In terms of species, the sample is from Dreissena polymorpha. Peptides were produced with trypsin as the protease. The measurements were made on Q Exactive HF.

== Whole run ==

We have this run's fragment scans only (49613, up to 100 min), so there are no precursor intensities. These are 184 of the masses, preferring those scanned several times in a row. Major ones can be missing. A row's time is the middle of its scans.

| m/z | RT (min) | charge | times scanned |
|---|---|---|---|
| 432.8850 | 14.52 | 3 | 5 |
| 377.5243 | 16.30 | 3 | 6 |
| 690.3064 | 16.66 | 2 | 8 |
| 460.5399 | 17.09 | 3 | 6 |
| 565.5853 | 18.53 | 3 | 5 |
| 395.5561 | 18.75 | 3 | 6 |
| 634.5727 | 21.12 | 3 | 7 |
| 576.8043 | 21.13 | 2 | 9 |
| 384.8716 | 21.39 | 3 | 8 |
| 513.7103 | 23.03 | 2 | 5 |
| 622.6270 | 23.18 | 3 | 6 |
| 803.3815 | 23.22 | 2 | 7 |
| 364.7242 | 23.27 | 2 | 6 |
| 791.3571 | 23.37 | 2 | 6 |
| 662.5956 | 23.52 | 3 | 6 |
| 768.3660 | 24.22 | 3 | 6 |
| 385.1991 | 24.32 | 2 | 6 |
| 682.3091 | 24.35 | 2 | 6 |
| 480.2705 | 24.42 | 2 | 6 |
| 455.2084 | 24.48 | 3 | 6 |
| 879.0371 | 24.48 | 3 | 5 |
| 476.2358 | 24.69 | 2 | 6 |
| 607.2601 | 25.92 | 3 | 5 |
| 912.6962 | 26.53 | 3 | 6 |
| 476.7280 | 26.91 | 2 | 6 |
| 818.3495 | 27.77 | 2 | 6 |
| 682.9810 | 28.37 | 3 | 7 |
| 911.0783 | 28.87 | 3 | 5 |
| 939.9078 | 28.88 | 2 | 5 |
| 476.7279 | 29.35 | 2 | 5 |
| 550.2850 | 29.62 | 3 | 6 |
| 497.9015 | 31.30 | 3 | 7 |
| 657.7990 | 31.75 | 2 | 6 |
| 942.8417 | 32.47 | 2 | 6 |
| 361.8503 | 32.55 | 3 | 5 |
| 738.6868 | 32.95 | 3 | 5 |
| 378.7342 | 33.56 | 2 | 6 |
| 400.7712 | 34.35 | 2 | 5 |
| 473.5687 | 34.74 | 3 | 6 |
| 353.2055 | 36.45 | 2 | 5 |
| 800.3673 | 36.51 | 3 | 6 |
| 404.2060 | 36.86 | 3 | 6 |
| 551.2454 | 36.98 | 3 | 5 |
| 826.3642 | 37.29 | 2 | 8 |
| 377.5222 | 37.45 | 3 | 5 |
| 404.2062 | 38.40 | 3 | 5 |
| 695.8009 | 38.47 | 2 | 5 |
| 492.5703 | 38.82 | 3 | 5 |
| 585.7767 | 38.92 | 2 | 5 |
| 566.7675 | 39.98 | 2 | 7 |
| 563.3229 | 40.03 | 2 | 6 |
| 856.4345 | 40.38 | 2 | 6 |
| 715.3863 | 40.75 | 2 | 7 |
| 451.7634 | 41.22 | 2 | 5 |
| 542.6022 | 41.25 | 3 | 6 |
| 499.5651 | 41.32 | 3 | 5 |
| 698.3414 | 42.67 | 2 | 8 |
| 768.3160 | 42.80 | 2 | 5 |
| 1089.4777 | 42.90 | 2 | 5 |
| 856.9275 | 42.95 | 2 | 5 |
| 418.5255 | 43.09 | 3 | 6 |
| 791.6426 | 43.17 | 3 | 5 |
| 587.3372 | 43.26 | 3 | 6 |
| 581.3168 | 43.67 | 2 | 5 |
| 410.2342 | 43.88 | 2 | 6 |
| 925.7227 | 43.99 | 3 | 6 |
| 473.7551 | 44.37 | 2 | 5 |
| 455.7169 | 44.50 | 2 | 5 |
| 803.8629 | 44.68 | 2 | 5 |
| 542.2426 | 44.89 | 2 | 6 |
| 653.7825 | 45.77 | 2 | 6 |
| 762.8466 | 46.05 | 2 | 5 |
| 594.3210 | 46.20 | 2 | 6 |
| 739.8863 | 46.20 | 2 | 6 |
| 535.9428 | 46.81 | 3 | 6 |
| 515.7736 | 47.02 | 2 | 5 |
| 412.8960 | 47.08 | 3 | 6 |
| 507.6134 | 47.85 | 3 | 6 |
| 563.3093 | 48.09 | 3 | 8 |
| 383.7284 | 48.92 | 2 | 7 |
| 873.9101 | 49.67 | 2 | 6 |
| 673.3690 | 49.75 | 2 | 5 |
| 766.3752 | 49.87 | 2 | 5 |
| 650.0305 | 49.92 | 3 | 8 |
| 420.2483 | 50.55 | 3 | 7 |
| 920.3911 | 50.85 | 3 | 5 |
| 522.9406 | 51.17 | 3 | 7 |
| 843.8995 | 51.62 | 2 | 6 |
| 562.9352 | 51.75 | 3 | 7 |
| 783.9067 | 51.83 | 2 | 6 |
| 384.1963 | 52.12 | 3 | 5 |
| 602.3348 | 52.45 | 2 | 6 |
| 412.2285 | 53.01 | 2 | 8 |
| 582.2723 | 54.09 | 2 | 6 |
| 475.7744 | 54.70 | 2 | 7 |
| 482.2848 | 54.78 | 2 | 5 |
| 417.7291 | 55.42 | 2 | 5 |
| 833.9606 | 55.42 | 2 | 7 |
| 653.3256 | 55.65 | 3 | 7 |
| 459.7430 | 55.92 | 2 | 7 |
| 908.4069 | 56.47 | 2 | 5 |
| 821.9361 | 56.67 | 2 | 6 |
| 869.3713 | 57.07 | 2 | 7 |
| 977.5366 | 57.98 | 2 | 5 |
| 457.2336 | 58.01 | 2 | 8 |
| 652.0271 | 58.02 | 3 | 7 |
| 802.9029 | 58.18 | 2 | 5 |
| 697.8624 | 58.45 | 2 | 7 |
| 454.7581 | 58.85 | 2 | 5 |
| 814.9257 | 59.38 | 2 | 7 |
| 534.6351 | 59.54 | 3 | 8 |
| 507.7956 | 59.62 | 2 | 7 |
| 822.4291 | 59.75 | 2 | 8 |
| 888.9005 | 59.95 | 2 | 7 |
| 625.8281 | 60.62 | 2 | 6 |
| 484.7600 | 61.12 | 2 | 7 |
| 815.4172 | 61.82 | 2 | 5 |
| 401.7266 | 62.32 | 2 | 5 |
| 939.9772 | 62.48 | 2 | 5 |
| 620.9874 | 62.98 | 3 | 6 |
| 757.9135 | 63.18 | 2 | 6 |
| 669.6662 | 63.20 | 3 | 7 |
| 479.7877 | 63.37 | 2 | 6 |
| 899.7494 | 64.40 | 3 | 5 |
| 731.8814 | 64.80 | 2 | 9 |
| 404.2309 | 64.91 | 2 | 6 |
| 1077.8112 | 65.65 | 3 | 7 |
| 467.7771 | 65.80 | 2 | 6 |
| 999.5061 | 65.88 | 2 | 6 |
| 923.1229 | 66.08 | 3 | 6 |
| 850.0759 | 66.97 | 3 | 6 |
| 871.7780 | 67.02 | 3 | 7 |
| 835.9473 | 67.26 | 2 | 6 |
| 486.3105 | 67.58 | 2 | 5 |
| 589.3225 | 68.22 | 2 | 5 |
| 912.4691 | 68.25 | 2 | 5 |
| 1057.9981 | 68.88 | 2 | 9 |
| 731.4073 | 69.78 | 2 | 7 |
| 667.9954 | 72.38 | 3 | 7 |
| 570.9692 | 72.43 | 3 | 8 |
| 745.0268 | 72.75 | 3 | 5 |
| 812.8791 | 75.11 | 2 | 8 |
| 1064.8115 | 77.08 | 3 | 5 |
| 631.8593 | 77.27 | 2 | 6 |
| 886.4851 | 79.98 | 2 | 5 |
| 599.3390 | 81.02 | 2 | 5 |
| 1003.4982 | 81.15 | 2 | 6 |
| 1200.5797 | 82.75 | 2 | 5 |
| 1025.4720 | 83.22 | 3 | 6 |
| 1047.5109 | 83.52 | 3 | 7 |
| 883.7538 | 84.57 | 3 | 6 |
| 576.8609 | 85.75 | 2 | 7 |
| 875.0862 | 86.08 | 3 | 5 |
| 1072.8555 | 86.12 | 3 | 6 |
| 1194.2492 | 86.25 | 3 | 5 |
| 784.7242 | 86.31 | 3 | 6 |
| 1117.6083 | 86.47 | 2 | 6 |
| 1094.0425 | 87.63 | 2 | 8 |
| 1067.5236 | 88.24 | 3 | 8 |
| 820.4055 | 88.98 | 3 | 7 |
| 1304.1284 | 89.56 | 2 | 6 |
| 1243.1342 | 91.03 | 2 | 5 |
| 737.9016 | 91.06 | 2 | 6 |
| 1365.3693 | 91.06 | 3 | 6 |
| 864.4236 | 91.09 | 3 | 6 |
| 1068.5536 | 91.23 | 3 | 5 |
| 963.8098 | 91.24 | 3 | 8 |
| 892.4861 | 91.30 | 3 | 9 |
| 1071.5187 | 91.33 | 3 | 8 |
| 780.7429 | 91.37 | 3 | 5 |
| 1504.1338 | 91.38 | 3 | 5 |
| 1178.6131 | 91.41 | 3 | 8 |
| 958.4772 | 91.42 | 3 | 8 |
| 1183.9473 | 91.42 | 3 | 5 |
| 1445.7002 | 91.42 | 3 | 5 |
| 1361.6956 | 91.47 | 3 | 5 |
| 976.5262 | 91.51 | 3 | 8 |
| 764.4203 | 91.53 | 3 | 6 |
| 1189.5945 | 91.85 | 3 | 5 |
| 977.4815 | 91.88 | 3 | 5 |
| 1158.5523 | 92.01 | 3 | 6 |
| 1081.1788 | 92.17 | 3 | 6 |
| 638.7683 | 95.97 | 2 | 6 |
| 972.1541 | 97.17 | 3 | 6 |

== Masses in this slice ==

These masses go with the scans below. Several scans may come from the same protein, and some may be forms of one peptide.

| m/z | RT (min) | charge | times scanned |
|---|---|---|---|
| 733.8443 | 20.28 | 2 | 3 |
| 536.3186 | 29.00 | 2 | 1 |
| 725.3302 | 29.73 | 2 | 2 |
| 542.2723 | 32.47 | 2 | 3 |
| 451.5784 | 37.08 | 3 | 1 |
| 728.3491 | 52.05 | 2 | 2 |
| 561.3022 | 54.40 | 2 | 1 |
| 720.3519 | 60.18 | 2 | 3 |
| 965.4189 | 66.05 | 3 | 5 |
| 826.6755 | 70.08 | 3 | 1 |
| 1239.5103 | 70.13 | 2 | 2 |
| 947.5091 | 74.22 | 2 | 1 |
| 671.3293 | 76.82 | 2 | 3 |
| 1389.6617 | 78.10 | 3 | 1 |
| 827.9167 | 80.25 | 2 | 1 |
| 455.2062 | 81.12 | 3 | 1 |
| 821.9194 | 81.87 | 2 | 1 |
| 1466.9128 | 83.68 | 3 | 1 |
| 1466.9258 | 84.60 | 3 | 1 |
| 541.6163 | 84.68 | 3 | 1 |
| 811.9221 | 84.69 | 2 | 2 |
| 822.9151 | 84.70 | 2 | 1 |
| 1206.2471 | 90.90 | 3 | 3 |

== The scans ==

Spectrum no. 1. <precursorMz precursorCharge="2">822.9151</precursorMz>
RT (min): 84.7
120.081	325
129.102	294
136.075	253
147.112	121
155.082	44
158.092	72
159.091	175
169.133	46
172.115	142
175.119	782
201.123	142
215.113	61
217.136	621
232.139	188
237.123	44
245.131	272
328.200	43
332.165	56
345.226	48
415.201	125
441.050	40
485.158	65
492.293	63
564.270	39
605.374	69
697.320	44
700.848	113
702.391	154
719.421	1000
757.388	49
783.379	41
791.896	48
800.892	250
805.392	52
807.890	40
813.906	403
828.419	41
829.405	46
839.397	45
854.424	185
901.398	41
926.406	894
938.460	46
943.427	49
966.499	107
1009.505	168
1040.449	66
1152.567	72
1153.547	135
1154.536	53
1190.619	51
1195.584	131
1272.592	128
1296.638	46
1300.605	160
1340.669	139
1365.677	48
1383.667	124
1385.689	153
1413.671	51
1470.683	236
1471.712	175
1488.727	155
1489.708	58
Top candidate: MLSTWAVDNLFIGR + a sodium ion in place of a proton (+21.982 Da) (site open) (prob. 0.90)
Annotation: 120.081: F immonium, 158.092: y1-NH3, 159.091: W immonium, 175.119: y1, 201.123: internal LS, 215.113: y2-NH3, 217.136: a2, 232.139: y2, 245.131: b2, 328.200: y3-NH3, 332.165: b3, 345.226: y3, 415.201: b4-H2O, 492.293: y4, 605.374: y5, 700.848: y12++, 702.391: y6-NH3, 719.421: y6, 757.388: y13++, 813.906: p-H2O++, 839.397: y7-NH3, 926.406: b8, 938.460: y8-NH3, 1009.505: y9-NH3, 1040.449: b9, 1153.547: b10, 1195.584: y10-NH3, 1296.638: y11-NH3, 1300.605: b11, 1383.667: y12-NH3, 1385.689: a12, 1413.671: b12, 1470.683: b13

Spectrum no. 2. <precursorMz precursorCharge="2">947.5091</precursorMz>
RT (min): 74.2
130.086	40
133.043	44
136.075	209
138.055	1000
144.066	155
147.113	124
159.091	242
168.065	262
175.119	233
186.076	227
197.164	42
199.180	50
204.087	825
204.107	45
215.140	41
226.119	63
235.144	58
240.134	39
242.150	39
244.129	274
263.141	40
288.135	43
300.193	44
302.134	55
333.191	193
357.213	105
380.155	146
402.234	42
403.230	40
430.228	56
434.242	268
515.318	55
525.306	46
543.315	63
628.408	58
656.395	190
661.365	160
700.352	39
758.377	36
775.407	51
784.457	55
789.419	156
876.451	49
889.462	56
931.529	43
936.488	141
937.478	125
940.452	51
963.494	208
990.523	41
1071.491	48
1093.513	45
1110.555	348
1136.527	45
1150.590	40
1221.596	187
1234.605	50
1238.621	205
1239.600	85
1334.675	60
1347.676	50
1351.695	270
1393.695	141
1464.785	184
Top candidate: KDSVLLQFSTNGGITWK (prob. 0.99)
Annotation: 130.086: y1-NH3, 147.113: y1, 159.091: W immonium, 215.140: internal IT, 226.119: b2-H2O, 242.150: internal LQ, 244.129: b2, 288.135: internal TW, 300.193: internal SVL, 302.134: internal DSV, 333.191: y2, 402.234: a4, 430.228: b4, 434.242: y3, 515.318: a5, 525.306: b5-H2O, 543.315: b5, 656.395: b6, 661.365: y6, 758.377: y7-NH3, 775.407: y7, 784.457: b7, 876.451: y8, 931.529: b8, 963.494: y9, 1093.513: y10-NH3, 1110.555: y10, 1221.596: y11-NH3, 1238.621: y11, 1334.675: y12-NH3, 1347.676: b13, 1351.695: y12, 1464.785: y13

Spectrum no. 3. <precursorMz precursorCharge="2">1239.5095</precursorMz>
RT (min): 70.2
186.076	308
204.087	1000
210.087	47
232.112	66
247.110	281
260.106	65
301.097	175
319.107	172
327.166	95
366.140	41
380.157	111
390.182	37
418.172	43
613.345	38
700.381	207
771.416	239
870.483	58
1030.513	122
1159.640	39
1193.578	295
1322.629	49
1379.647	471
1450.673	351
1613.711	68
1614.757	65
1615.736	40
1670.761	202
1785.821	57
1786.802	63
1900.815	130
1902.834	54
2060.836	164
Top candidate: GTC[Carbamidomethyl]VC[Carbamidomethyl]DDGYAGEYC[Carbamidomethyl]VASRPLPM (prob. 0.99)
Annotation: 232.112: internal C[Carbamidomethyl]V-CO, 247.110: y2, 260.106: internal C[Carbamidomethyl]V, 301.097: b3-H2O, 319.107: b3, 390.182: a4, 418.172: b4, 613.345: y5, 700.381: y6, 771.416: y7, 870.483: y8, 1030.513: y9, 1193.578: y10, 1322.629: y11, 1379.647: y12, 1450.673: y13, 1670.761: y15, 1900.815: y17, 2060.836: y18

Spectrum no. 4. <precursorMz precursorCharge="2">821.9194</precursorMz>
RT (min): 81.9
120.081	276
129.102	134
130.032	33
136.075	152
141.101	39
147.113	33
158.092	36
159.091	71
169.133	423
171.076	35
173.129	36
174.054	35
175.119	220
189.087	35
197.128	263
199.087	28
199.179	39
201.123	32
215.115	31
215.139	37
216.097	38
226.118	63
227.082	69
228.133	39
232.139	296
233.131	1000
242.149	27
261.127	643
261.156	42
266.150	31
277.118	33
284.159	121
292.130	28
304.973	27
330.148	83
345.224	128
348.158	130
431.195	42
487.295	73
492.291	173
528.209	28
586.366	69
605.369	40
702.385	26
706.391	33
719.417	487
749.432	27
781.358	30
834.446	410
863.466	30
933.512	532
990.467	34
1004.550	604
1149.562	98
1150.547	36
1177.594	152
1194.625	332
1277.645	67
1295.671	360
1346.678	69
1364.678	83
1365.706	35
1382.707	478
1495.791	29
Against scan 1, the neutral mass is about 1.99 Da lighter. Recurring here: scan 1's y1, y2, y3, y4 and y6.
Top candidate: M[Oxidation]LSTW[Trp->Kynurenin]AVDNLFIGR (prob. 0.90)
Annotation: 120.081: F immonium, 158.092: y1-NH3, 159.091: W immonium, 171.076: internal ST-H2O, 173.129: internal LS-CO, 175.119: y1, 189.087: internal ST, 197.128: b2-CH4SO, 201.123: internal LS, 215.115: y2-NH3, 228.133: internal NL, 232.139: y2, 233.131: a2, 261.127: b2, 284.159: b3-CH4SO, 292.130: internal TW[Trp->Kynurenin], 330.148: b3-H2O, 345.224: y3, 348.158: b3, 431.195: b4-H2O, 492.291: y4, 702.385: y6-NH3, 719.417: y6, 834.446: y7, 933.512: y8, 1004.550: y9, 1177.594: y10-NH3, 1194.625: y10, 1295.671: y11, 1382.707: y12, 1495.791: y13

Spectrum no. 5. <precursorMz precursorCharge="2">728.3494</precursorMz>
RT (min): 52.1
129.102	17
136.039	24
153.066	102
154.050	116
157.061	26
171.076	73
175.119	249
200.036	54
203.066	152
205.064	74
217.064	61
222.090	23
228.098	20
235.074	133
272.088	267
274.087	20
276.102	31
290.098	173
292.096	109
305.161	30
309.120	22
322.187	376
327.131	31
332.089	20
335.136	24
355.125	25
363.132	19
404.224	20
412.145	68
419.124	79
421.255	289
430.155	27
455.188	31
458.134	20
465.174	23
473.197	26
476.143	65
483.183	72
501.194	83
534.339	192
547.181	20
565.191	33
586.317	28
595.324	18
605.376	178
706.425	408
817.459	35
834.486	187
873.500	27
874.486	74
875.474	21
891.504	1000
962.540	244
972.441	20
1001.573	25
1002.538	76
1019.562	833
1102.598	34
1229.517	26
Top candidate: SDSM[Oxidation]GAGQTALVFR (prob. 0.99)
Annotation: 175.119: y1, 203.066: b2, 205.064: internal M[Oxidation]G, 217.064: internal SM[Oxidation]-H2O, 235.074: internal SM[Oxidation], 272.088: b3-H2O, 274.087: internal SM[Oxidation]G-H2O, 276.102: internal M[Oxidation]GA, 290.098: b3, 292.096: internal SM[Oxidation]G, 305.161: y2-NH3, 322.187: y2, 363.132: internal SM[Oxidation]GA, 404.224: y3-NH3, 419.124: b4-H2O, 421.255: y3, 430.155: b5-CH4SO, 476.143: b5-H2O, 501.194: b6-CH4SO, 534.339: y4, 547.181: b6-H2O, 565.191: b6, 605.376: y5, 706.425: y6, 817.459: y7-NH3, 834.486: y7, 873.500: y8-H2O, 874.486: y8-NH3, 891.504: y8, 962.540: y9, 1002.538: y10-NH3, 1019.562: y10, 1102.598: y11-CH4SO

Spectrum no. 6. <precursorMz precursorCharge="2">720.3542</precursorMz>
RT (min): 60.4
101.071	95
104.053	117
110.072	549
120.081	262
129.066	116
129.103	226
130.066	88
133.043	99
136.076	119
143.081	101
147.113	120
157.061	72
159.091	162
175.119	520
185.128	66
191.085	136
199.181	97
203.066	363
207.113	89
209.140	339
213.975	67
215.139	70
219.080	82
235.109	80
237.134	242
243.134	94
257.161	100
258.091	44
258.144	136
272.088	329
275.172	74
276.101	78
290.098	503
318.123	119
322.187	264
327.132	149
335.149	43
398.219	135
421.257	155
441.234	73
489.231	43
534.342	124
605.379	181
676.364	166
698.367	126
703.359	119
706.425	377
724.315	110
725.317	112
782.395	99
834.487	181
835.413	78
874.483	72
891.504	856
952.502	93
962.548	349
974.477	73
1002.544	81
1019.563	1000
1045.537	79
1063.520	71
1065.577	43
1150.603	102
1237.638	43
Relative to scan 5, this peptide measures about 15.99 Da lighter. Shared peaks include scan 5's y3, y4, y5, y6, y7, y8, y9 and y10.
Top candidate: SDSMGAGQTALVFR (prob. 0.99)
Annotation: 101.071: Q immonium, 104.053: M immonium, 120.081: F immonium, 129.066: internal GA, 175.119: y1, 185.128: internal AL, 191.085: internal SM-CO, 203.066: b2, 219.080: internal SM, 258.091: internal SMG-H2O, 272.088: b3-H2O, 276.101: internal SMG, 290.098: b3, 322.187: y2, 421.257: y3, 534.342: y4, 605.379: y5, 706.425: y6, 834.487: y7, 874.483: y8-NH3, 891.504: y8, 962.548: y9, 1002.544: y10-NH3, 1019.563: y10, 1150.603: y11, 1237.638: y12

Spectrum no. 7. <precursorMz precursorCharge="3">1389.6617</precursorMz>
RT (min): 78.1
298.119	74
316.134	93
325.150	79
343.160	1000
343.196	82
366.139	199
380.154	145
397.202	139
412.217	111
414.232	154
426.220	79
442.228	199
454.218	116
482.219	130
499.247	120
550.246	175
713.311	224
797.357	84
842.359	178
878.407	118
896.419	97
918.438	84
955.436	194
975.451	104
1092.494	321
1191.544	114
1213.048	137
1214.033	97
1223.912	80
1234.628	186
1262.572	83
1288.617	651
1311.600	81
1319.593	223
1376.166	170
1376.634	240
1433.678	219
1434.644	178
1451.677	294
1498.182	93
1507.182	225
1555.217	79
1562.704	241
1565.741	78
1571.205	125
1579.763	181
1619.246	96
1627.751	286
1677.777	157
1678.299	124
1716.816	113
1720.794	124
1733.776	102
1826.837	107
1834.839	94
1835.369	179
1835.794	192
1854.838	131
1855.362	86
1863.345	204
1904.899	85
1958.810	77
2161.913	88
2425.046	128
Top candidate: DLNVGPMSVLQFDINVGC[Carbamidomethyl]SSESTHKYPVHLEYSSDGGK (prob. 0.90)
Annotation: 298.119: internal PMS-H2O, 316.134: internal PMS, 325.150: b3-H2O, 343.160: b3, 414.232: a4, 442.228: b4, 482.219: b5-NH3, 499.247: b5, 550.246: y6, 713.311: y7, 797.357: b8-NH3, 842.359: y8, 896.419: b9-NH3, 955.436: y9, 1092.494: y10, 1191.544: y11, 1213.048: y22++, 1262.572: y23++, 1288.617: y12, 1319.593: y24++, 1433.678: y26++, 1434.644: y13-NH3, 1451.677: y13, 1498.182: y27-H2O++, 1507.182: y27++, 1562.704: y28-NH3++, 1571.205: y28++, 1579.763: y14, 1619.246: y29-NH3++, 1627.751: y29++, 1716.816: y15, 1720.794: y31++, 1834.839: y33++, 1854.838: y34-NH3++, 1863.345: y34++, 1904.899: y17, 2425.046: y22

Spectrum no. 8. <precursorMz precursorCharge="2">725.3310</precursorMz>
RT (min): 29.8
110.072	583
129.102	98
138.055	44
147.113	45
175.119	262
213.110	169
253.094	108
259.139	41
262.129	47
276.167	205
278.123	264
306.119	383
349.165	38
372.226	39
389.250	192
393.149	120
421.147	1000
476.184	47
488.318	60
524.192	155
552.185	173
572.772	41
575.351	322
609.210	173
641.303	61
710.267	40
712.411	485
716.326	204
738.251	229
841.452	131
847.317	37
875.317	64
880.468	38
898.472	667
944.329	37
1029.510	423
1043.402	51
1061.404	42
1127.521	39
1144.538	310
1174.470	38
Top candidate: [Gln->pyro-Glu]-QGHDMGEHSVITR (prob. 0.99)
Annotation: 110.072: H immonium, 175.119: y1, 253.094: internal HD, 259.139: y2-NH3, 276.167: y2, 278.123: a3, 306.119: b3, 372.226: y3-NH3, 389.250: y3, 393.149: a4, 421.147: b4, 488.318: y4, 524.192: a5, 552.185: b5, 572.772: y10++, 575.351: y5, 609.210: b6, 641.303: y11++, 712.411: y6, 716.326: p-H2O++, 738.251: b7, 841.452: y7, 847.317: a8, 875.317: b8, 880.468: y8-H2O, 898.472: y8, 944.329: b9-H2O, 1029.510: y9, 1043.402: b10-H2O, 1061.404: b10, 1127.521: y10-NH3, 1144.538: y10

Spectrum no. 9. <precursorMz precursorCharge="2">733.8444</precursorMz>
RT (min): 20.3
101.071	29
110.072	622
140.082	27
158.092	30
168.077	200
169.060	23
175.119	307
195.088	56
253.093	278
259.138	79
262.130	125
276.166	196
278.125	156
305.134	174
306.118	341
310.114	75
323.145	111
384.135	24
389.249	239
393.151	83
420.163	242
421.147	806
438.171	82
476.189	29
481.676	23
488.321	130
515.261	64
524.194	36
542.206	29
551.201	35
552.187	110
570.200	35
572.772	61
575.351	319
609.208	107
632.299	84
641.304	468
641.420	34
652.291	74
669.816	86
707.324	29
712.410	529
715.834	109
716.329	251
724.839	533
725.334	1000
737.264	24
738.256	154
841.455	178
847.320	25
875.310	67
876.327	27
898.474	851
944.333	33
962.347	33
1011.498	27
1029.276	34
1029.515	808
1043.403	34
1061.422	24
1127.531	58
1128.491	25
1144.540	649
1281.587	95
Compared with scan 8, this peptide measures about 17.03 Da heavier. The peaks in common include that scan's y5, y6, y7, y8, y9, y10, y10++ and y11++. Moved by the same mass: scan 8's b3 to 323.145, b4 to 438.171.
Top candidate: QGHDMGEHSVITR (prob. 0.99)
Annotation: 101.071: a1, 110.072: H immonium, 158.092: a2, 168.077: b2-H2O, 169.060: b2-NH3, 175.119: y1, 195.088: internal GH, 253.093: internal HD, 259.138: y2-NH3, 276.166: y2, 305.134: b3-H2O, 306.118: b3-NH3, 310.114: internal GHD, 323.145: b3, 384.135: internal HDM, 389.249: y3, 420.163: b4-H2O, 421.147: b4-NH3, 438.171: b4, 481.676: b9-NH3++, 488.321: y4, 515.261: y9++, 551.201: b5-H2O, 552.187: b5-NH3, 572.772: y10++, 575.351: y5, 609.208: b6-NH3, 632.299: y11-H2O++, 641.304: y11++, 669.816: y12++, 712.410: y6, 724.839: p-H2O++, 725.334: p-NH3++, 737.264: b7-H2O, 738.256: b7-NH3, 841.455: y7, 875.310: b8-NH3, 898.474: y8, 962.347: b9-NH3, 1011.498: y9-H2O, 1029.515: y9, 1144.540: y10

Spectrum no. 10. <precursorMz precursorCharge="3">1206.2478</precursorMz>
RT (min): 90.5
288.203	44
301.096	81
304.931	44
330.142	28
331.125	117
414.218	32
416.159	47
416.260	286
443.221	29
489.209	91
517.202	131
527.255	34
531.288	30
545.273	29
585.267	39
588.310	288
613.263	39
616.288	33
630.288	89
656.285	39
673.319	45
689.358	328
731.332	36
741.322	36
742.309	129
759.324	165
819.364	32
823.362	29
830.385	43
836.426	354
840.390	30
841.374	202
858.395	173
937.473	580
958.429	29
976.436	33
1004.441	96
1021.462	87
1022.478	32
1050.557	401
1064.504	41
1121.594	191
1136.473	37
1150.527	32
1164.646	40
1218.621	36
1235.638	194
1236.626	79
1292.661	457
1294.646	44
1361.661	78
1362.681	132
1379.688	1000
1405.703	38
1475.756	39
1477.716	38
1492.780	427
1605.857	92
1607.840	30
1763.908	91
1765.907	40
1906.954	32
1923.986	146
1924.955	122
Top candidate: TDNWLEVYGAETSNIC[Carbamidomethyl]GTLISGNALTFTGDQLR (prob. 0.99)
Annotation: 288.203: y2, 330.142: internal SGNA, 331.125: b3, 416.159: internal DNW, 416.260: y3, 489.209: a4, 517.202: b4, 531.288: y4, 588.310: y5, 613.263: b5-NH3, 630.288: b5, 689.358: y6, 731.332: a6, 741.322: b6-H2O, 742.309: b6-NH3, 759.324: b6, 836.426: y7, 840.390: b7-H2O, 841.374: b7-NH3, 858.395: b7, 937.473: y8, 1004.441: b8-NH3, 1021.462: b8, 1050.557: y9, 1121.594: y10, 1218.621: y11-NH3, 1235.638: y11, 1292.661: y12, 1379.688: y13, 1475.756: y14-NH3, 1492.780: y14, 1605.857: y15

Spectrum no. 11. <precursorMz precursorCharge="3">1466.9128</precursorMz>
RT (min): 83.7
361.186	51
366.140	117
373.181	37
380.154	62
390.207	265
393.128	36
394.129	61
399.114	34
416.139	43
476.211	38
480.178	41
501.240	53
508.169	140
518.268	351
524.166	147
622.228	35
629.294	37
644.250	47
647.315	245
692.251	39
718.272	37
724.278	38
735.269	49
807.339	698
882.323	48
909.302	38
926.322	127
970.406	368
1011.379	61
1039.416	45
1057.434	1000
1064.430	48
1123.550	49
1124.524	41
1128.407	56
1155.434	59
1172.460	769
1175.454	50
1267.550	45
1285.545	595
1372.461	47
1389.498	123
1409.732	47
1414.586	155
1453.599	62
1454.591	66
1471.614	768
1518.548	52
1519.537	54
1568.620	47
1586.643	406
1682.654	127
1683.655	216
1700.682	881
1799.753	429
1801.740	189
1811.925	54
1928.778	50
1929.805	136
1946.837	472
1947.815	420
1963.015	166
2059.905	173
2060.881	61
Top candidate: MMMNPSSM[Oxidation]SDNFESGTSDTSWLFVNDGELDSYC[Carbamidomethyl]EQNTR (prob. 0.85)
Annotation: 361.186: internal FVN, 366.140: a3, 373.181: y3-NH3, 390.207: y3, 394.129: b3, 416.139: internal NDGE, 476.211: internal FVND, 480.178: a4, 501.240: y4-NH3, 508.169: b4, 518.268: y4, 629.294: y5-H2O, 647.315: y5, 692.251: b6, 807.339: y6, 909.302: b8-NH3, 926.322: b8, 970.406: y7, 1039.416: y8-H2O, 1057.434: y8, 1155.434: y9-NH3, 1172.460: y9, 1267.550: y10-H2O, 1285.545: y10, 1372.461: b12-NH3, 1389.498: b12, 1414.586: y11, 1453.599: y12-H2O, 1454.591: y12-NH3, 1471.614: y12, 1518.548: b13, 1568.620: y13-H2O, 1586.643: y13, 1682.654: y14-H2O, 1683.655: y14-NH3, 1700.682: y14, 1799.753: y15, 1801.740: y31-H2O++, 1929.805: y16-NH3, 1946.837: y16, 2059.905: y17

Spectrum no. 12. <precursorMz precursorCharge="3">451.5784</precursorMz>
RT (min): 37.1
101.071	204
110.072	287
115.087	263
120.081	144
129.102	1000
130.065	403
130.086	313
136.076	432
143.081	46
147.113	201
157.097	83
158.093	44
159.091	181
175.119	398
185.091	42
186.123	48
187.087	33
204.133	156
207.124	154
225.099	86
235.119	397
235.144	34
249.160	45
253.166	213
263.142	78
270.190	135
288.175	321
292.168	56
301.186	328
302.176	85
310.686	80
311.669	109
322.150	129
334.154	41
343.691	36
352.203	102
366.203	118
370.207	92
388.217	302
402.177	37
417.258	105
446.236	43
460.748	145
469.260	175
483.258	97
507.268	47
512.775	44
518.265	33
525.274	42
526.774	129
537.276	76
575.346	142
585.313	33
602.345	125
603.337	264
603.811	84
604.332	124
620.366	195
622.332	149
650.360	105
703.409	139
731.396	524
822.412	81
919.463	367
Top candidate: LRFWQPHSPGK (prob. 0.99)
Annotation: 101.071: Q immonium, 110.072: H immonium, 120.081: F immonium, 129.102: y1-H2O, 130.086: y1-NH3, 147.113: y1, 157.097: internal SP-CO, 159.091: W immonium, 185.091: internal SP, 186.123: y2-H2O, 204.133: y2, 207.124: internal PH-CO, 225.099: internal HS, 235.119: internal PH, 253.166: b2-NH3, 263.142: y5++, 270.190: b2, 301.186: y3, 302.176: b4++, 311.669: y6++, 322.150: internal PHS, 334.154: internal FW, 366.203: b5++, 370.207: y4-H2O, 388.217: y4, 417.258: b3, 483.258: b7++, 507.268: y5-H2O, 518.265: b8-NH3++, 525.274: y5, 526.774: b8++, 575.346: a4, 603.337: b4, 603.811: b10++, 622.332: y6, 731.396: b5

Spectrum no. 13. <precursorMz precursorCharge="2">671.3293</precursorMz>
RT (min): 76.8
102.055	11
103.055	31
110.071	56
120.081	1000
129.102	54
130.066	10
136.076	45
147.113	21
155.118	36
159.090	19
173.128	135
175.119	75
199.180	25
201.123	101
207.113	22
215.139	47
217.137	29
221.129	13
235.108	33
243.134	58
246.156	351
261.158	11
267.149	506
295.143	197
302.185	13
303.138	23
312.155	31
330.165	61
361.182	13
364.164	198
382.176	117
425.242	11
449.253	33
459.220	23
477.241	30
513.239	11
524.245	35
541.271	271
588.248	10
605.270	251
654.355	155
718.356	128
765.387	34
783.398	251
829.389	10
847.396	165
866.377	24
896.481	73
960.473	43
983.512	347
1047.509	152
Top candidate: FFSIELPM[Oxidation]DAR (prob. 0.99)
Annotation: 102.055: E immonium, 120.081: F immonium, 173.128: internal SI-CO, 175.119: y1, 201.123: internal SI, 207.113: internal FS-CO, 215.139: internal IE-CO, 235.108: internal FS, 243.134: internal IE, 246.156: y2, 267.149: a2, 295.143: b2, 303.138: y5++, 312.155: internal SIE-H2O, 330.165: internal SIE, 361.182: y3, 364.164: b3-H2O, 382.176: b3, 541.271: y5-CH4SO, 588.248: y5-NH3, 605.270: y5, 654.355: y6-CH4SO, 718.356: y6, 783.398: y7-CH4SO, 829.389: y7-H2O, 847.396: y7, 896.481: y8-CH4SO, 960.473: y8, 983.512: y9-CH4SO, 1047.509: y9

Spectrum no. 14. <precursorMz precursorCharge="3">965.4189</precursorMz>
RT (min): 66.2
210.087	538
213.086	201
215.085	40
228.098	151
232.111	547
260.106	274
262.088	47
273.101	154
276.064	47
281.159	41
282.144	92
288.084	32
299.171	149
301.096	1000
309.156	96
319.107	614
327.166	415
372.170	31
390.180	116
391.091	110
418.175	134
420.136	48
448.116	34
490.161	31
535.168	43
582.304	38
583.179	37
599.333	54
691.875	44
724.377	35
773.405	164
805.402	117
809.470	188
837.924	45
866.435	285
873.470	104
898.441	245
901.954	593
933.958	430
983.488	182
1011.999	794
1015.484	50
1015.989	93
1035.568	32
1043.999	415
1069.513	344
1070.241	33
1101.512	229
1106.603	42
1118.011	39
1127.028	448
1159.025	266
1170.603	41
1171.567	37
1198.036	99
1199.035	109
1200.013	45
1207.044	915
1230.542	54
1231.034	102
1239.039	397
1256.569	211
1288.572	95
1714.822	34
Top candidate: GTC[Carbamidomethyl]VC[Carbamidomethyl]DDGYAGEYC[Carbamidomethyl]VASRPLPMM[Oxidation]LR (prob. 0.50) or GTC[Carbamidomethyl]VC[Carbamidomethyl]DDGYAGEYC[Carbamidomethyl]VASRPLPM[Oxidation]MLR (prob. 0.40)
Same sequence; the site is what is uncertain.
Annotation for the first candidate: 288.084: internal DDG, 301.096: b3-H2O, 319.107: b3, 390.180: a4, 391.091: internal C[Carbamidomethyl]DD, 418.175: b4, 420.136: internal C[Carbamidomethyl]VC[Carbamidomethyl], 448.116: internal C[Carbamidomethyl]DDG, 490.161: internal VC[Carbamidomethyl]DD, 599.333: y5-CH4SO, 773.405: y13-CH4SO++, 805.402: y13++, 809.470: y7-CH4SO, 866.435: y15-CH4SO++, 873.470: y7, 898.441: y15++, 901.954: y16-CH4SO++, 933.958: y16++, 983.488: y17-CH4SO++, 1011.999: y18-CH4SO++, 1015.484: y17++, 1015.989: y17++ 13C, 1043.999: y18++, 1069.513: y19-CH4SO++, 1101.512: y19++, 1127.028: y20-CH4SO++, 1159.025: y20++, 1170.603: y10-NH3, 1207.044: y21-CH4SO++, 1239.039: y21++, 1256.569: y22-CH4SO++, 1288.572: y22++

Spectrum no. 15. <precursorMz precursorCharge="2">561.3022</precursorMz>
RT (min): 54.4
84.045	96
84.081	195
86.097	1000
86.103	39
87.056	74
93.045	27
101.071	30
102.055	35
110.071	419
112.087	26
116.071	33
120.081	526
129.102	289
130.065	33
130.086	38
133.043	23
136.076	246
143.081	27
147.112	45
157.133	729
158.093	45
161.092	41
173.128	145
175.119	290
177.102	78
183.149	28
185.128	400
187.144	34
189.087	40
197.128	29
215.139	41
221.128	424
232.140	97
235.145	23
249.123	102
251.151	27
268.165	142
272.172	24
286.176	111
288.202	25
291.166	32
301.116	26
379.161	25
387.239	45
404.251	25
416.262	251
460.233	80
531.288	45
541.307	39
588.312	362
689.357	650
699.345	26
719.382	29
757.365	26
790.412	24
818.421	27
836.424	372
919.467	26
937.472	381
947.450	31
Compared with scan 10, the neutral mass is about 2495.13 Da lighter. Recurring here: scan 10's y2, y3, y4, y5, y6, y7 and y8.
Top candidate: ALTFTGDQLR (prob. 0.99)
Annotation: 84.045: Q-NH3 immonium, 86.097: L/I immonium, 101.071: Q immonium, 112.087: R-NH3 immonium, 120.081: F immonium, 157.133: a2, 158.093: y1-NH3, 175.119: y1, 185.128: b2, 187.144: internal LT-CO, 197.128: internal LT-H2O, 215.139: internal LT, 221.128: internal TF-CO, 249.123: internal TF, 268.165: b3-H2O, 286.176: b3, 288.202: y2, 301.116: internal GDQ, 416.262: y3, 460.233: y8-H2O++, 531.288: y4, 588.312: y5, 689.357: y6, 818.421: y7-H2O, 836.424: y7, 919.467: y8-H2O, 937.472: y8

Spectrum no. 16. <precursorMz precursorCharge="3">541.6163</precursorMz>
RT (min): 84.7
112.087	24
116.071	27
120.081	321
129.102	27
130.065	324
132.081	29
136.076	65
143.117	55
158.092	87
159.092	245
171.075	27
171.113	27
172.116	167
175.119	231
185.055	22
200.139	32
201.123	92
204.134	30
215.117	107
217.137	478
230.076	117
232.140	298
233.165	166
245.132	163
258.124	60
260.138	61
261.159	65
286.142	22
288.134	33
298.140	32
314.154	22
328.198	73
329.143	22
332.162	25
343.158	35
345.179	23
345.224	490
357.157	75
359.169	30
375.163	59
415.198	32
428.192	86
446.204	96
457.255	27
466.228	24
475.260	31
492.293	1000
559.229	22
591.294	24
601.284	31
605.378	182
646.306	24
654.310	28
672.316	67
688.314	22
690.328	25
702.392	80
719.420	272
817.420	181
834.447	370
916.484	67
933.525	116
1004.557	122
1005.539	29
Against scan 1, the neutral mass is about 21.99 Da lighter. Recurring here: scan 1's b2, b3, y1, y2, y3, y4, y5 and y6.
Top candidate: MLSTWAVDNLFIGR (prob. 0.99)
Annotation: 112.087: R-NH3 immonium, 120.081: F immonium, 143.117: internal AV-CO, 158.092: y1-NH3, 159.092: W immonium, 171.113: internal AV, 175.119: y1, 201.123: internal LS, 215.117: y2-NH3, 217.137: a2, 230.076: internal DN, 232.140: y2, 233.165: internal LF-CO, 245.132: b2, 258.124: internal WA, 260.138: internal TW-CO, 261.159: internal LF, 286.142: internal AVD, 288.134: internal TW, 314.154: b3-H2O, 328.198: y3-NH3, 329.143: internal VDN, 332.162: b3, 345.224: y3, 357.157: internal STW-H2O, 359.169: internal TWA, 375.163: internal STW, 415.198: b4-H2O, 446.204: internal STWA, 492.293: y4, 601.284: b5-H2O, 605.378: y5, 672.316: b6-H2O, 690.328: b6, 702.392: y6-NH3, 719.420: y6, 817.420: y7-NH3, 834.447: y7, 916.484: y8-NH3, 1004.557: y9

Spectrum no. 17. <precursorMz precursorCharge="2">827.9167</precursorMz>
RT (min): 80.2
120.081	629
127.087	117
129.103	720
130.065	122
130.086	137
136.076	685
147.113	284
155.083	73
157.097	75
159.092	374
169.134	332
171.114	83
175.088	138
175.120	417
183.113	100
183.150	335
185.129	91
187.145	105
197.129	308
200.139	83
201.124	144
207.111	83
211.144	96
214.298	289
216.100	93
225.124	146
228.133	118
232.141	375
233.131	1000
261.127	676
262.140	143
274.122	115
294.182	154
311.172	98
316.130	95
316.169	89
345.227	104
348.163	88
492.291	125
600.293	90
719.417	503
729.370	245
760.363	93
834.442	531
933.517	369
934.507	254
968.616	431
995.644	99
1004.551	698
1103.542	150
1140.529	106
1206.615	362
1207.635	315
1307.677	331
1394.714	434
Compared with scan 4, the neutral mass is about 11.99 Da heavier. Shared peaks include that scan's y1, y2, y3, y4, y6, y7, y8 and y9. Shifted by that mass: that scan's y10 to 1206.615, y11 to 1307.677, y12 to 1394.714.
Top candidate: M[Oxidation]LSTW[Oxidation]AVDNLFIGR (prob. 0.90)
Annotation: 120.081: F immonium, 159.092: W immonium, 171.114: internal AV, 175.120: y1, 183.113: internal LS-H2O, 197.129: b2-CH4SO, 200.139: internal NL-CO, 201.124: internal LS, 228.133: internal NL, 232.141: y2, 233.131: a2, 261.127: b2, 345.227: y3, 348.163: b3, 492.291: y4, 719.417: y6, 834.442: y7, 933.517: y8, 1004.551: y9, 1206.615: y10, 1307.677: y11, 1394.714: y12

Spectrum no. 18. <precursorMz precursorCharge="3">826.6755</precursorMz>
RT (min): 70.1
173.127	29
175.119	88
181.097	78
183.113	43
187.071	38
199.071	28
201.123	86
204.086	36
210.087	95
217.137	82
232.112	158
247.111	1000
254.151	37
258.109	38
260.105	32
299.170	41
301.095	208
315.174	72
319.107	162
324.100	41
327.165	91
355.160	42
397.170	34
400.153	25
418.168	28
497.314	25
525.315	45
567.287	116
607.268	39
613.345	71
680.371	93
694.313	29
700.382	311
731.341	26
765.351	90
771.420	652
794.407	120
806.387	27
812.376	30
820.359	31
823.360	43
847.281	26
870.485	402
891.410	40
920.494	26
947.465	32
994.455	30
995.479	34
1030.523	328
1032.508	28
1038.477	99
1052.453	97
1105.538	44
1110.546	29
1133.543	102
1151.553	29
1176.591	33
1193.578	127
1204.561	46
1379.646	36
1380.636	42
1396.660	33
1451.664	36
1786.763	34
Same neutral mass as scan 3, at another charge and at about the same time. Shared peaks include scan 3's y2, y5, y6, y7, y8, y9, y10 and y12.
Top candidate: GTC[Carbamidomethyl]VC[Carbamidomethyl]DDGYAGEYC[Carbamidomethyl]VASRPLPM (prob. 0.90)
Annotation: 187.071: internal GE, 232.112: internal C[Carbamidomethyl]V-CO, 247.111: y2, 258.109: internal AGE, 260.105: internal C[Carbamidomethyl]V, 301.095: b3-H2O, 319.107: b3, 324.100: internal YC[Carbamidomethyl], 613.345: y5, 700.382: y6, 771.420: y7, 847.281: b8-H2O, 870.485: y8, 1030.523: y9, 1193.578: y10, 1379.646: y12

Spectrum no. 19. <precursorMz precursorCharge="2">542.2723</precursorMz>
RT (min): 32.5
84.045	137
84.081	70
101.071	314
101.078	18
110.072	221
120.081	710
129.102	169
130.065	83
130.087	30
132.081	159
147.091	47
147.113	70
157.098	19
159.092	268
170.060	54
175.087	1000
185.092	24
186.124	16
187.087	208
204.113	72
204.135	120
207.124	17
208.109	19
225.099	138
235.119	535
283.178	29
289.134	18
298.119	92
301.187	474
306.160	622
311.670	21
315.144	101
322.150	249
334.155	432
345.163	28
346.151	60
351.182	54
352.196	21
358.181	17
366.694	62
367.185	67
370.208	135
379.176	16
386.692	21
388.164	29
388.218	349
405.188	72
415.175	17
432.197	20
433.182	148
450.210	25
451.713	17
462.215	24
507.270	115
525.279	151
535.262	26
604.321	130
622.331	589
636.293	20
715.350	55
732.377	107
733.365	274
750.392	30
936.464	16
Compared with scan 12, the neutral mass is about 269.18 Da lighter. Recurring here: scan 12's y1, y2, y3, y4, y5, y6 and y6++. Shifted by that mass: that scan's b4 to 334.155 (b2 here), b5 to 462.215 (b3 here).
Top candidate: FWQPHSPGK (prob. 0.99)
Annotation: 84.045: Q-NH3 immonium, 84.081: K-NH3 immonium, 101.071: Q immonium, 110.072: H immonium, 120.081: F immonium, 129.102: y1-H2O, 130.087: y1-NH3, 147.113: y1, 157.098: internal SP-CO, 159.092: W immonium, 185.092: internal SP, 186.124: y2-H2O, 204.135: y2, 207.124: internal PH-CO, 225.099: internal HS, 235.119: internal PH, 283.178: y3-H2O, 301.187: y3, 306.160: a2, 311.670: y6++, 315.144: internal WQ, 322.150: internal PHS, 334.155: b2, 366.694: y7-H2O++, 367.185: y7-NH3++, 370.208: y4-H2O, 388.218: y4, 432.197: b7-NH3++, 450.210: internal QPHS, 462.215: b3, 507.270: y5-H2O, 525.279: y5, 604.321: y6-H2O, 622.331: y6, 732.377: y7-H2O, 733.365: y7-NH3, 750.392: y7, 936.464: y8

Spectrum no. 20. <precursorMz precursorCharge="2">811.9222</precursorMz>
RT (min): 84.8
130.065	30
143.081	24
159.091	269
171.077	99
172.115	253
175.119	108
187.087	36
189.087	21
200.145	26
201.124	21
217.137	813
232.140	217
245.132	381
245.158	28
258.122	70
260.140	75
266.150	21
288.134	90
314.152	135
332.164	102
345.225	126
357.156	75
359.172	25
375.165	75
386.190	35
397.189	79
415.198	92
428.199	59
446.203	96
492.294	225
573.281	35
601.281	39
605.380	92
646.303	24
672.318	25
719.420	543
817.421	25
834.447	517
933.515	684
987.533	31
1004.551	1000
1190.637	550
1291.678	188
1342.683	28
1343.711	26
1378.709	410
The same neutral mass as scan 16, in a different charge state and at about the same time. Shared peaks include scan 16's y1, y2, y3, y4, y5, y6, y7 and y9.
Top candidate: MLSTWAVDNLFIGR (prob. 0.99)
Annotation: 159.091: W immonium, 171.077: internal ST-H2O, 175.119: y1, 189.087: internal ST, 201.124: internal LS, 217.137: a2, 232.140: y2, 245.132: b2, 258.122: internal WA, 260.140: internal TW-CO, 288.134: internal TW, 314.152: b3-H2O, 332.164: b3, 345.225: y3, 357.156: internal STW-H2O, 359.172: internal TWA, 375.165: internal STW, 415.198: b4-H2O, 446.203: internal STWA, 492.294: y4, 601.281: b5-H2O, 605.380: y5, 672.318: b6-H2O, 719.420: y6, 817.421: y7-NH3, 834.447: y7, 933.515: y8, 987.533: y9-NH3, 1004.551: y9, 1190.637: y10, 1291.678: y11, 1378.709: y12

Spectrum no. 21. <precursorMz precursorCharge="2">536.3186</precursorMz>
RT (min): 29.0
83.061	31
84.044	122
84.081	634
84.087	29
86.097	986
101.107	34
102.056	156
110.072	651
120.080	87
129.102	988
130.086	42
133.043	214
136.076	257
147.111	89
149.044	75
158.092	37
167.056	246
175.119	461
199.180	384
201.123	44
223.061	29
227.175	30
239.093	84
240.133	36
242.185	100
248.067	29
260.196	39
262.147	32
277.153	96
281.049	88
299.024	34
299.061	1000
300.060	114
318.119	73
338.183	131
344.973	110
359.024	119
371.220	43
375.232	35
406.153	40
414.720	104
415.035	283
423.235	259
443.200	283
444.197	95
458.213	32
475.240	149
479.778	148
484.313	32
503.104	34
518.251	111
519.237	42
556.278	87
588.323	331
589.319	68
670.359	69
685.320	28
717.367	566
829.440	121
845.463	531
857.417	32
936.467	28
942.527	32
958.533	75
Top candidate: LLKELHYR (prob. 0.99)
Annotation: 84.044: E-H2O immonium, 84.081: K-NH3 immonium, 86.097: L/I immonium, 101.107: K immonium, 102.056: E immonium, 110.072: H immonium, 136.076: Y immonium, 158.092: y1-NH3, 175.119: y1, 199.180: a2, 227.175: b2, 242.185: internal LK, 338.183: y2, 414.720: y6-NH3++, 423.235: y6++, 458.213: y3-NH3, 475.240: y3, 479.778: y7++, 484.313: b4, 588.323: y4, 717.367: y5, 845.463: y6

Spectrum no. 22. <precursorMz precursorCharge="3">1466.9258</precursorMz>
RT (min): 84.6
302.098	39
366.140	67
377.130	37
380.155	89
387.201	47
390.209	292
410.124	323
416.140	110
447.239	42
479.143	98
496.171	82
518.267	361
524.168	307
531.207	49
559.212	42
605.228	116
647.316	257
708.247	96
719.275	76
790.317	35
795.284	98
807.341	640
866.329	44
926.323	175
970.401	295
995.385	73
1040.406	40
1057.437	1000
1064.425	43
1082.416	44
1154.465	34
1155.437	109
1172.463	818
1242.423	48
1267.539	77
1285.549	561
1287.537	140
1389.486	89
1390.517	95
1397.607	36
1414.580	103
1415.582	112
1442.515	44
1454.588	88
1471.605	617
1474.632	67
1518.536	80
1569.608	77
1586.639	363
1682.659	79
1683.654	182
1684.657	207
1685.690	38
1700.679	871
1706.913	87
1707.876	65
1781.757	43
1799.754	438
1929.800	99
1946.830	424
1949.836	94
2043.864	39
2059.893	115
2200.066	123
Top candidate: MMM[Oxidation]NPSSMSDNFESGTSDTSWLFVNDGELDSYC[Carbamidomethyl]EQNTR (prob. 0.45) or MM[Oxidation]MNPSSMSDNFESGTSDTSWLFVNDGELDSYC[Carbamidomethyl]EQNTR (prob. 0.30) or M[Oxidation]MMNPSSMSDNFESGTSDTSWLFVNDGELDSYC[Carbamidomethyl]EQNTR (prob. 0.20)
Same sequence; the site is what is uncertain.
Annotation for the first candidate: 302.098: internal DGE, 387.201: internal SWL, 390.209: y3, 410.124: b3, 416.140: internal NDGE, 447.239: internal WLF, 496.171: a4, 518.267: y4, 524.168: b4, 605.228: internal PSSMSD, 647.316: y5, 708.247: b6, 790.317: y6-NH3, 795.284: b7, 807.341: y6, 926.323: b8, 970.401: y7, 1040.406: y8-NH3, 1057.437: y8, 1154.465: y9-H2O, 1155.437: y9-NH3, 1172.463: y9, 1242.423: b11, 1267.539: y10-H2O, 1285.549: y10, 1389.486: b12, 1397.607: y24++, 1414.580: y11, 1415.582: y11 13C, 1454.588: y12-NH3, 1471.605: y12, 1518.536: b13, 1569.608: y13-NH3, 1586.639: y13, 1682.659: y14-H2O, 1683.654: y14-NH3, 1684.657: y14-NH3 13C, 1700.679: y14, 1781.757: y15-H2O, 1799.754: y15, 1929.800: y16-NH3, 1946.830: y16, 2059.893: y17

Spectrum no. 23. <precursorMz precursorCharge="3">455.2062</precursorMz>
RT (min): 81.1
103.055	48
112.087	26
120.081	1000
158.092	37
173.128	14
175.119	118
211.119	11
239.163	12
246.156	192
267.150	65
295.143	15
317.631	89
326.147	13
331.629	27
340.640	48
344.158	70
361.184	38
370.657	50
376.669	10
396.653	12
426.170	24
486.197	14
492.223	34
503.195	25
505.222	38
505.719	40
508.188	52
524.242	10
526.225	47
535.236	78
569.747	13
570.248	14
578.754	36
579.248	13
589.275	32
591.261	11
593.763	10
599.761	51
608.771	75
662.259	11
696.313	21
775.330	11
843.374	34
Compared with scan 13, this peptide measures about 21.95 Da heavier. Shared peaks include that scan's b2, y1, y2 and y3.
Top candidate: FFSIELPMDAR, carrying a calcium ion in place of two protons (+37.947 Da) at an undetermined site (prob. 0.90)
Annotation: 112.087: R-NH3 immonium, 120.081: F immonium, 158.092: y1-NH3, 175.119: y1, 246.156: y2, 267.150: a2, 295.143: b2, 344.158: y3-NH3, 361.184: y3, 426.170: y7-H2O++, 492.223: y4, 526.225: y9-H2O++, 535.236: y9++, 589.275: y5, 599.761: y10-H2O++, 608.771: y10++, 775.330: b6

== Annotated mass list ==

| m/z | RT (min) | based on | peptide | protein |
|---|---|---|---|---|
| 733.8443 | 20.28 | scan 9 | QGHDMGEHSVITR | Reelin (A0A9D4FR46) |
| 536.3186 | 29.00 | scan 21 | LLKELHYR | Reelin (A0A9D4FR46) |
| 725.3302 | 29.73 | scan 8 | [Gln->pyro-Glu]-QGHDMGEHSVITR | Reelin (A0A9D4FR46) |
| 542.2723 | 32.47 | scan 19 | FWQPHSPGK | Reelin (A0A9D4FR46) |
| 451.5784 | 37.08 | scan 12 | LRFWQPHSPGK | Reelin (A0A9D4FR46) |
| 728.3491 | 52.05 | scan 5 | SDSM[Oxidation]GAGQTALVFR | Reelin (A0A9D4FR46) |
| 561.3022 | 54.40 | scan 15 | ALTFTGDQLR | Reelin (A0A9D4FR46) |
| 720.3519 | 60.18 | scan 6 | SDSMGAGQTALVFR | Reelin (A0A9D4FR46) |
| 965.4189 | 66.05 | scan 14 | GTC[Carbamidomethyl]VC[Carbamidomethyl]DDGYAGEYC[Carbamidomethyl]VASRPLPMM[Oxidation]LR (site uncertain) | Reelin (A0A9D4FR46) |
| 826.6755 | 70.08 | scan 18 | GTC[Carbamidomethyl]VC[Carbamidomethyl]DDGYAGEYC[Carbamidomethyl]VASRPLPM | Reelin (A0A9D4FR46) |
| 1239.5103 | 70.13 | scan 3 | GTC[Carbamidomethyl]VC[Carbamidomethyl]DDGYAGEYC[Carbamidomethyl]VASRPLPM | Reelin (A0A9D4FR46) |
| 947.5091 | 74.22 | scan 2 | KDSVLLQFSTNGGITWK | Reelin (A0A9D4FR46) |
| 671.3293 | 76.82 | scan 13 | FFSIELPM[Oxidation]DAR | Reelin (A0A9D4FR46) |
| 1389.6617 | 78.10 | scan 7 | DLNVGPMSVLQFDINVGC[Carbamidomethyl]SSESTHKYPVHLEYSSDGGK | Reelin (A0A9D4FR46) |
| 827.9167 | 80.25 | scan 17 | M[Oxidation]LSTW[Oxidation]AVDNLFIGR | Reelin (A0A9D4FR46) |
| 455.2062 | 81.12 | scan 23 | FFSIELPMDAR plus a calcium ion in place of two protons (+37.947 Da), site not determined | Reelin (A0A9D4FR46) |
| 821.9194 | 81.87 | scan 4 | M[Oxidation]LSTW[Trp->Kynurenin]AVDNLFIGR | Reelin (A0A9D4FR46) |
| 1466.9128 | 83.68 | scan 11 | MMMNPSSM[Oxidation]SDNFESGTSDTSWLFVNDGELDSYC[Carbamidomethyl]EQNTR | Reelin (A0A9D4FR46) |
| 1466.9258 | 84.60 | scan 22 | MMM[Oxidation]NPSSMSDNFESGTSDTSWLFVNDGELDSYC[Carbamidomethyl]EQNTR (site uncertain) | Reelin (A0A9D4FR46) |
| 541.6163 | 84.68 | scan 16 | MLSTWAVDNLFIGR | Reelin (A0A9D4FR46) |
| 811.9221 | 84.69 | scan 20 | MLSTWAVDNLFIGR | Reelin (A0A9D4FR46) |
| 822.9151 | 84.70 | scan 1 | MLSTWAVDNLFIGR with a sodium ion in place of a proton (+21.982 Da) (unlocalised) | Reelin (A0A9D4FR46) |
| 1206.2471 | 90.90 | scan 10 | TDNWLEVYGAETSNIC[Carbamidomethyl]GTLISGNALTFTGDQLR | Reelin (A0A9D4FR46) |

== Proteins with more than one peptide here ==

- Scans 1, 2, 3, 4, 5, 6, 7, 8, 9, 10, 11, 12, 13, 14, 15, 16, 17, 18, 19, 20, 21, 22 and 23: 14 peptides of Reelin (DPMN_131701, A0A9D4FR46). These scans cover residues 580-604, 614-646, 679-703, 710-720 and 726-853 of its 2271 residues.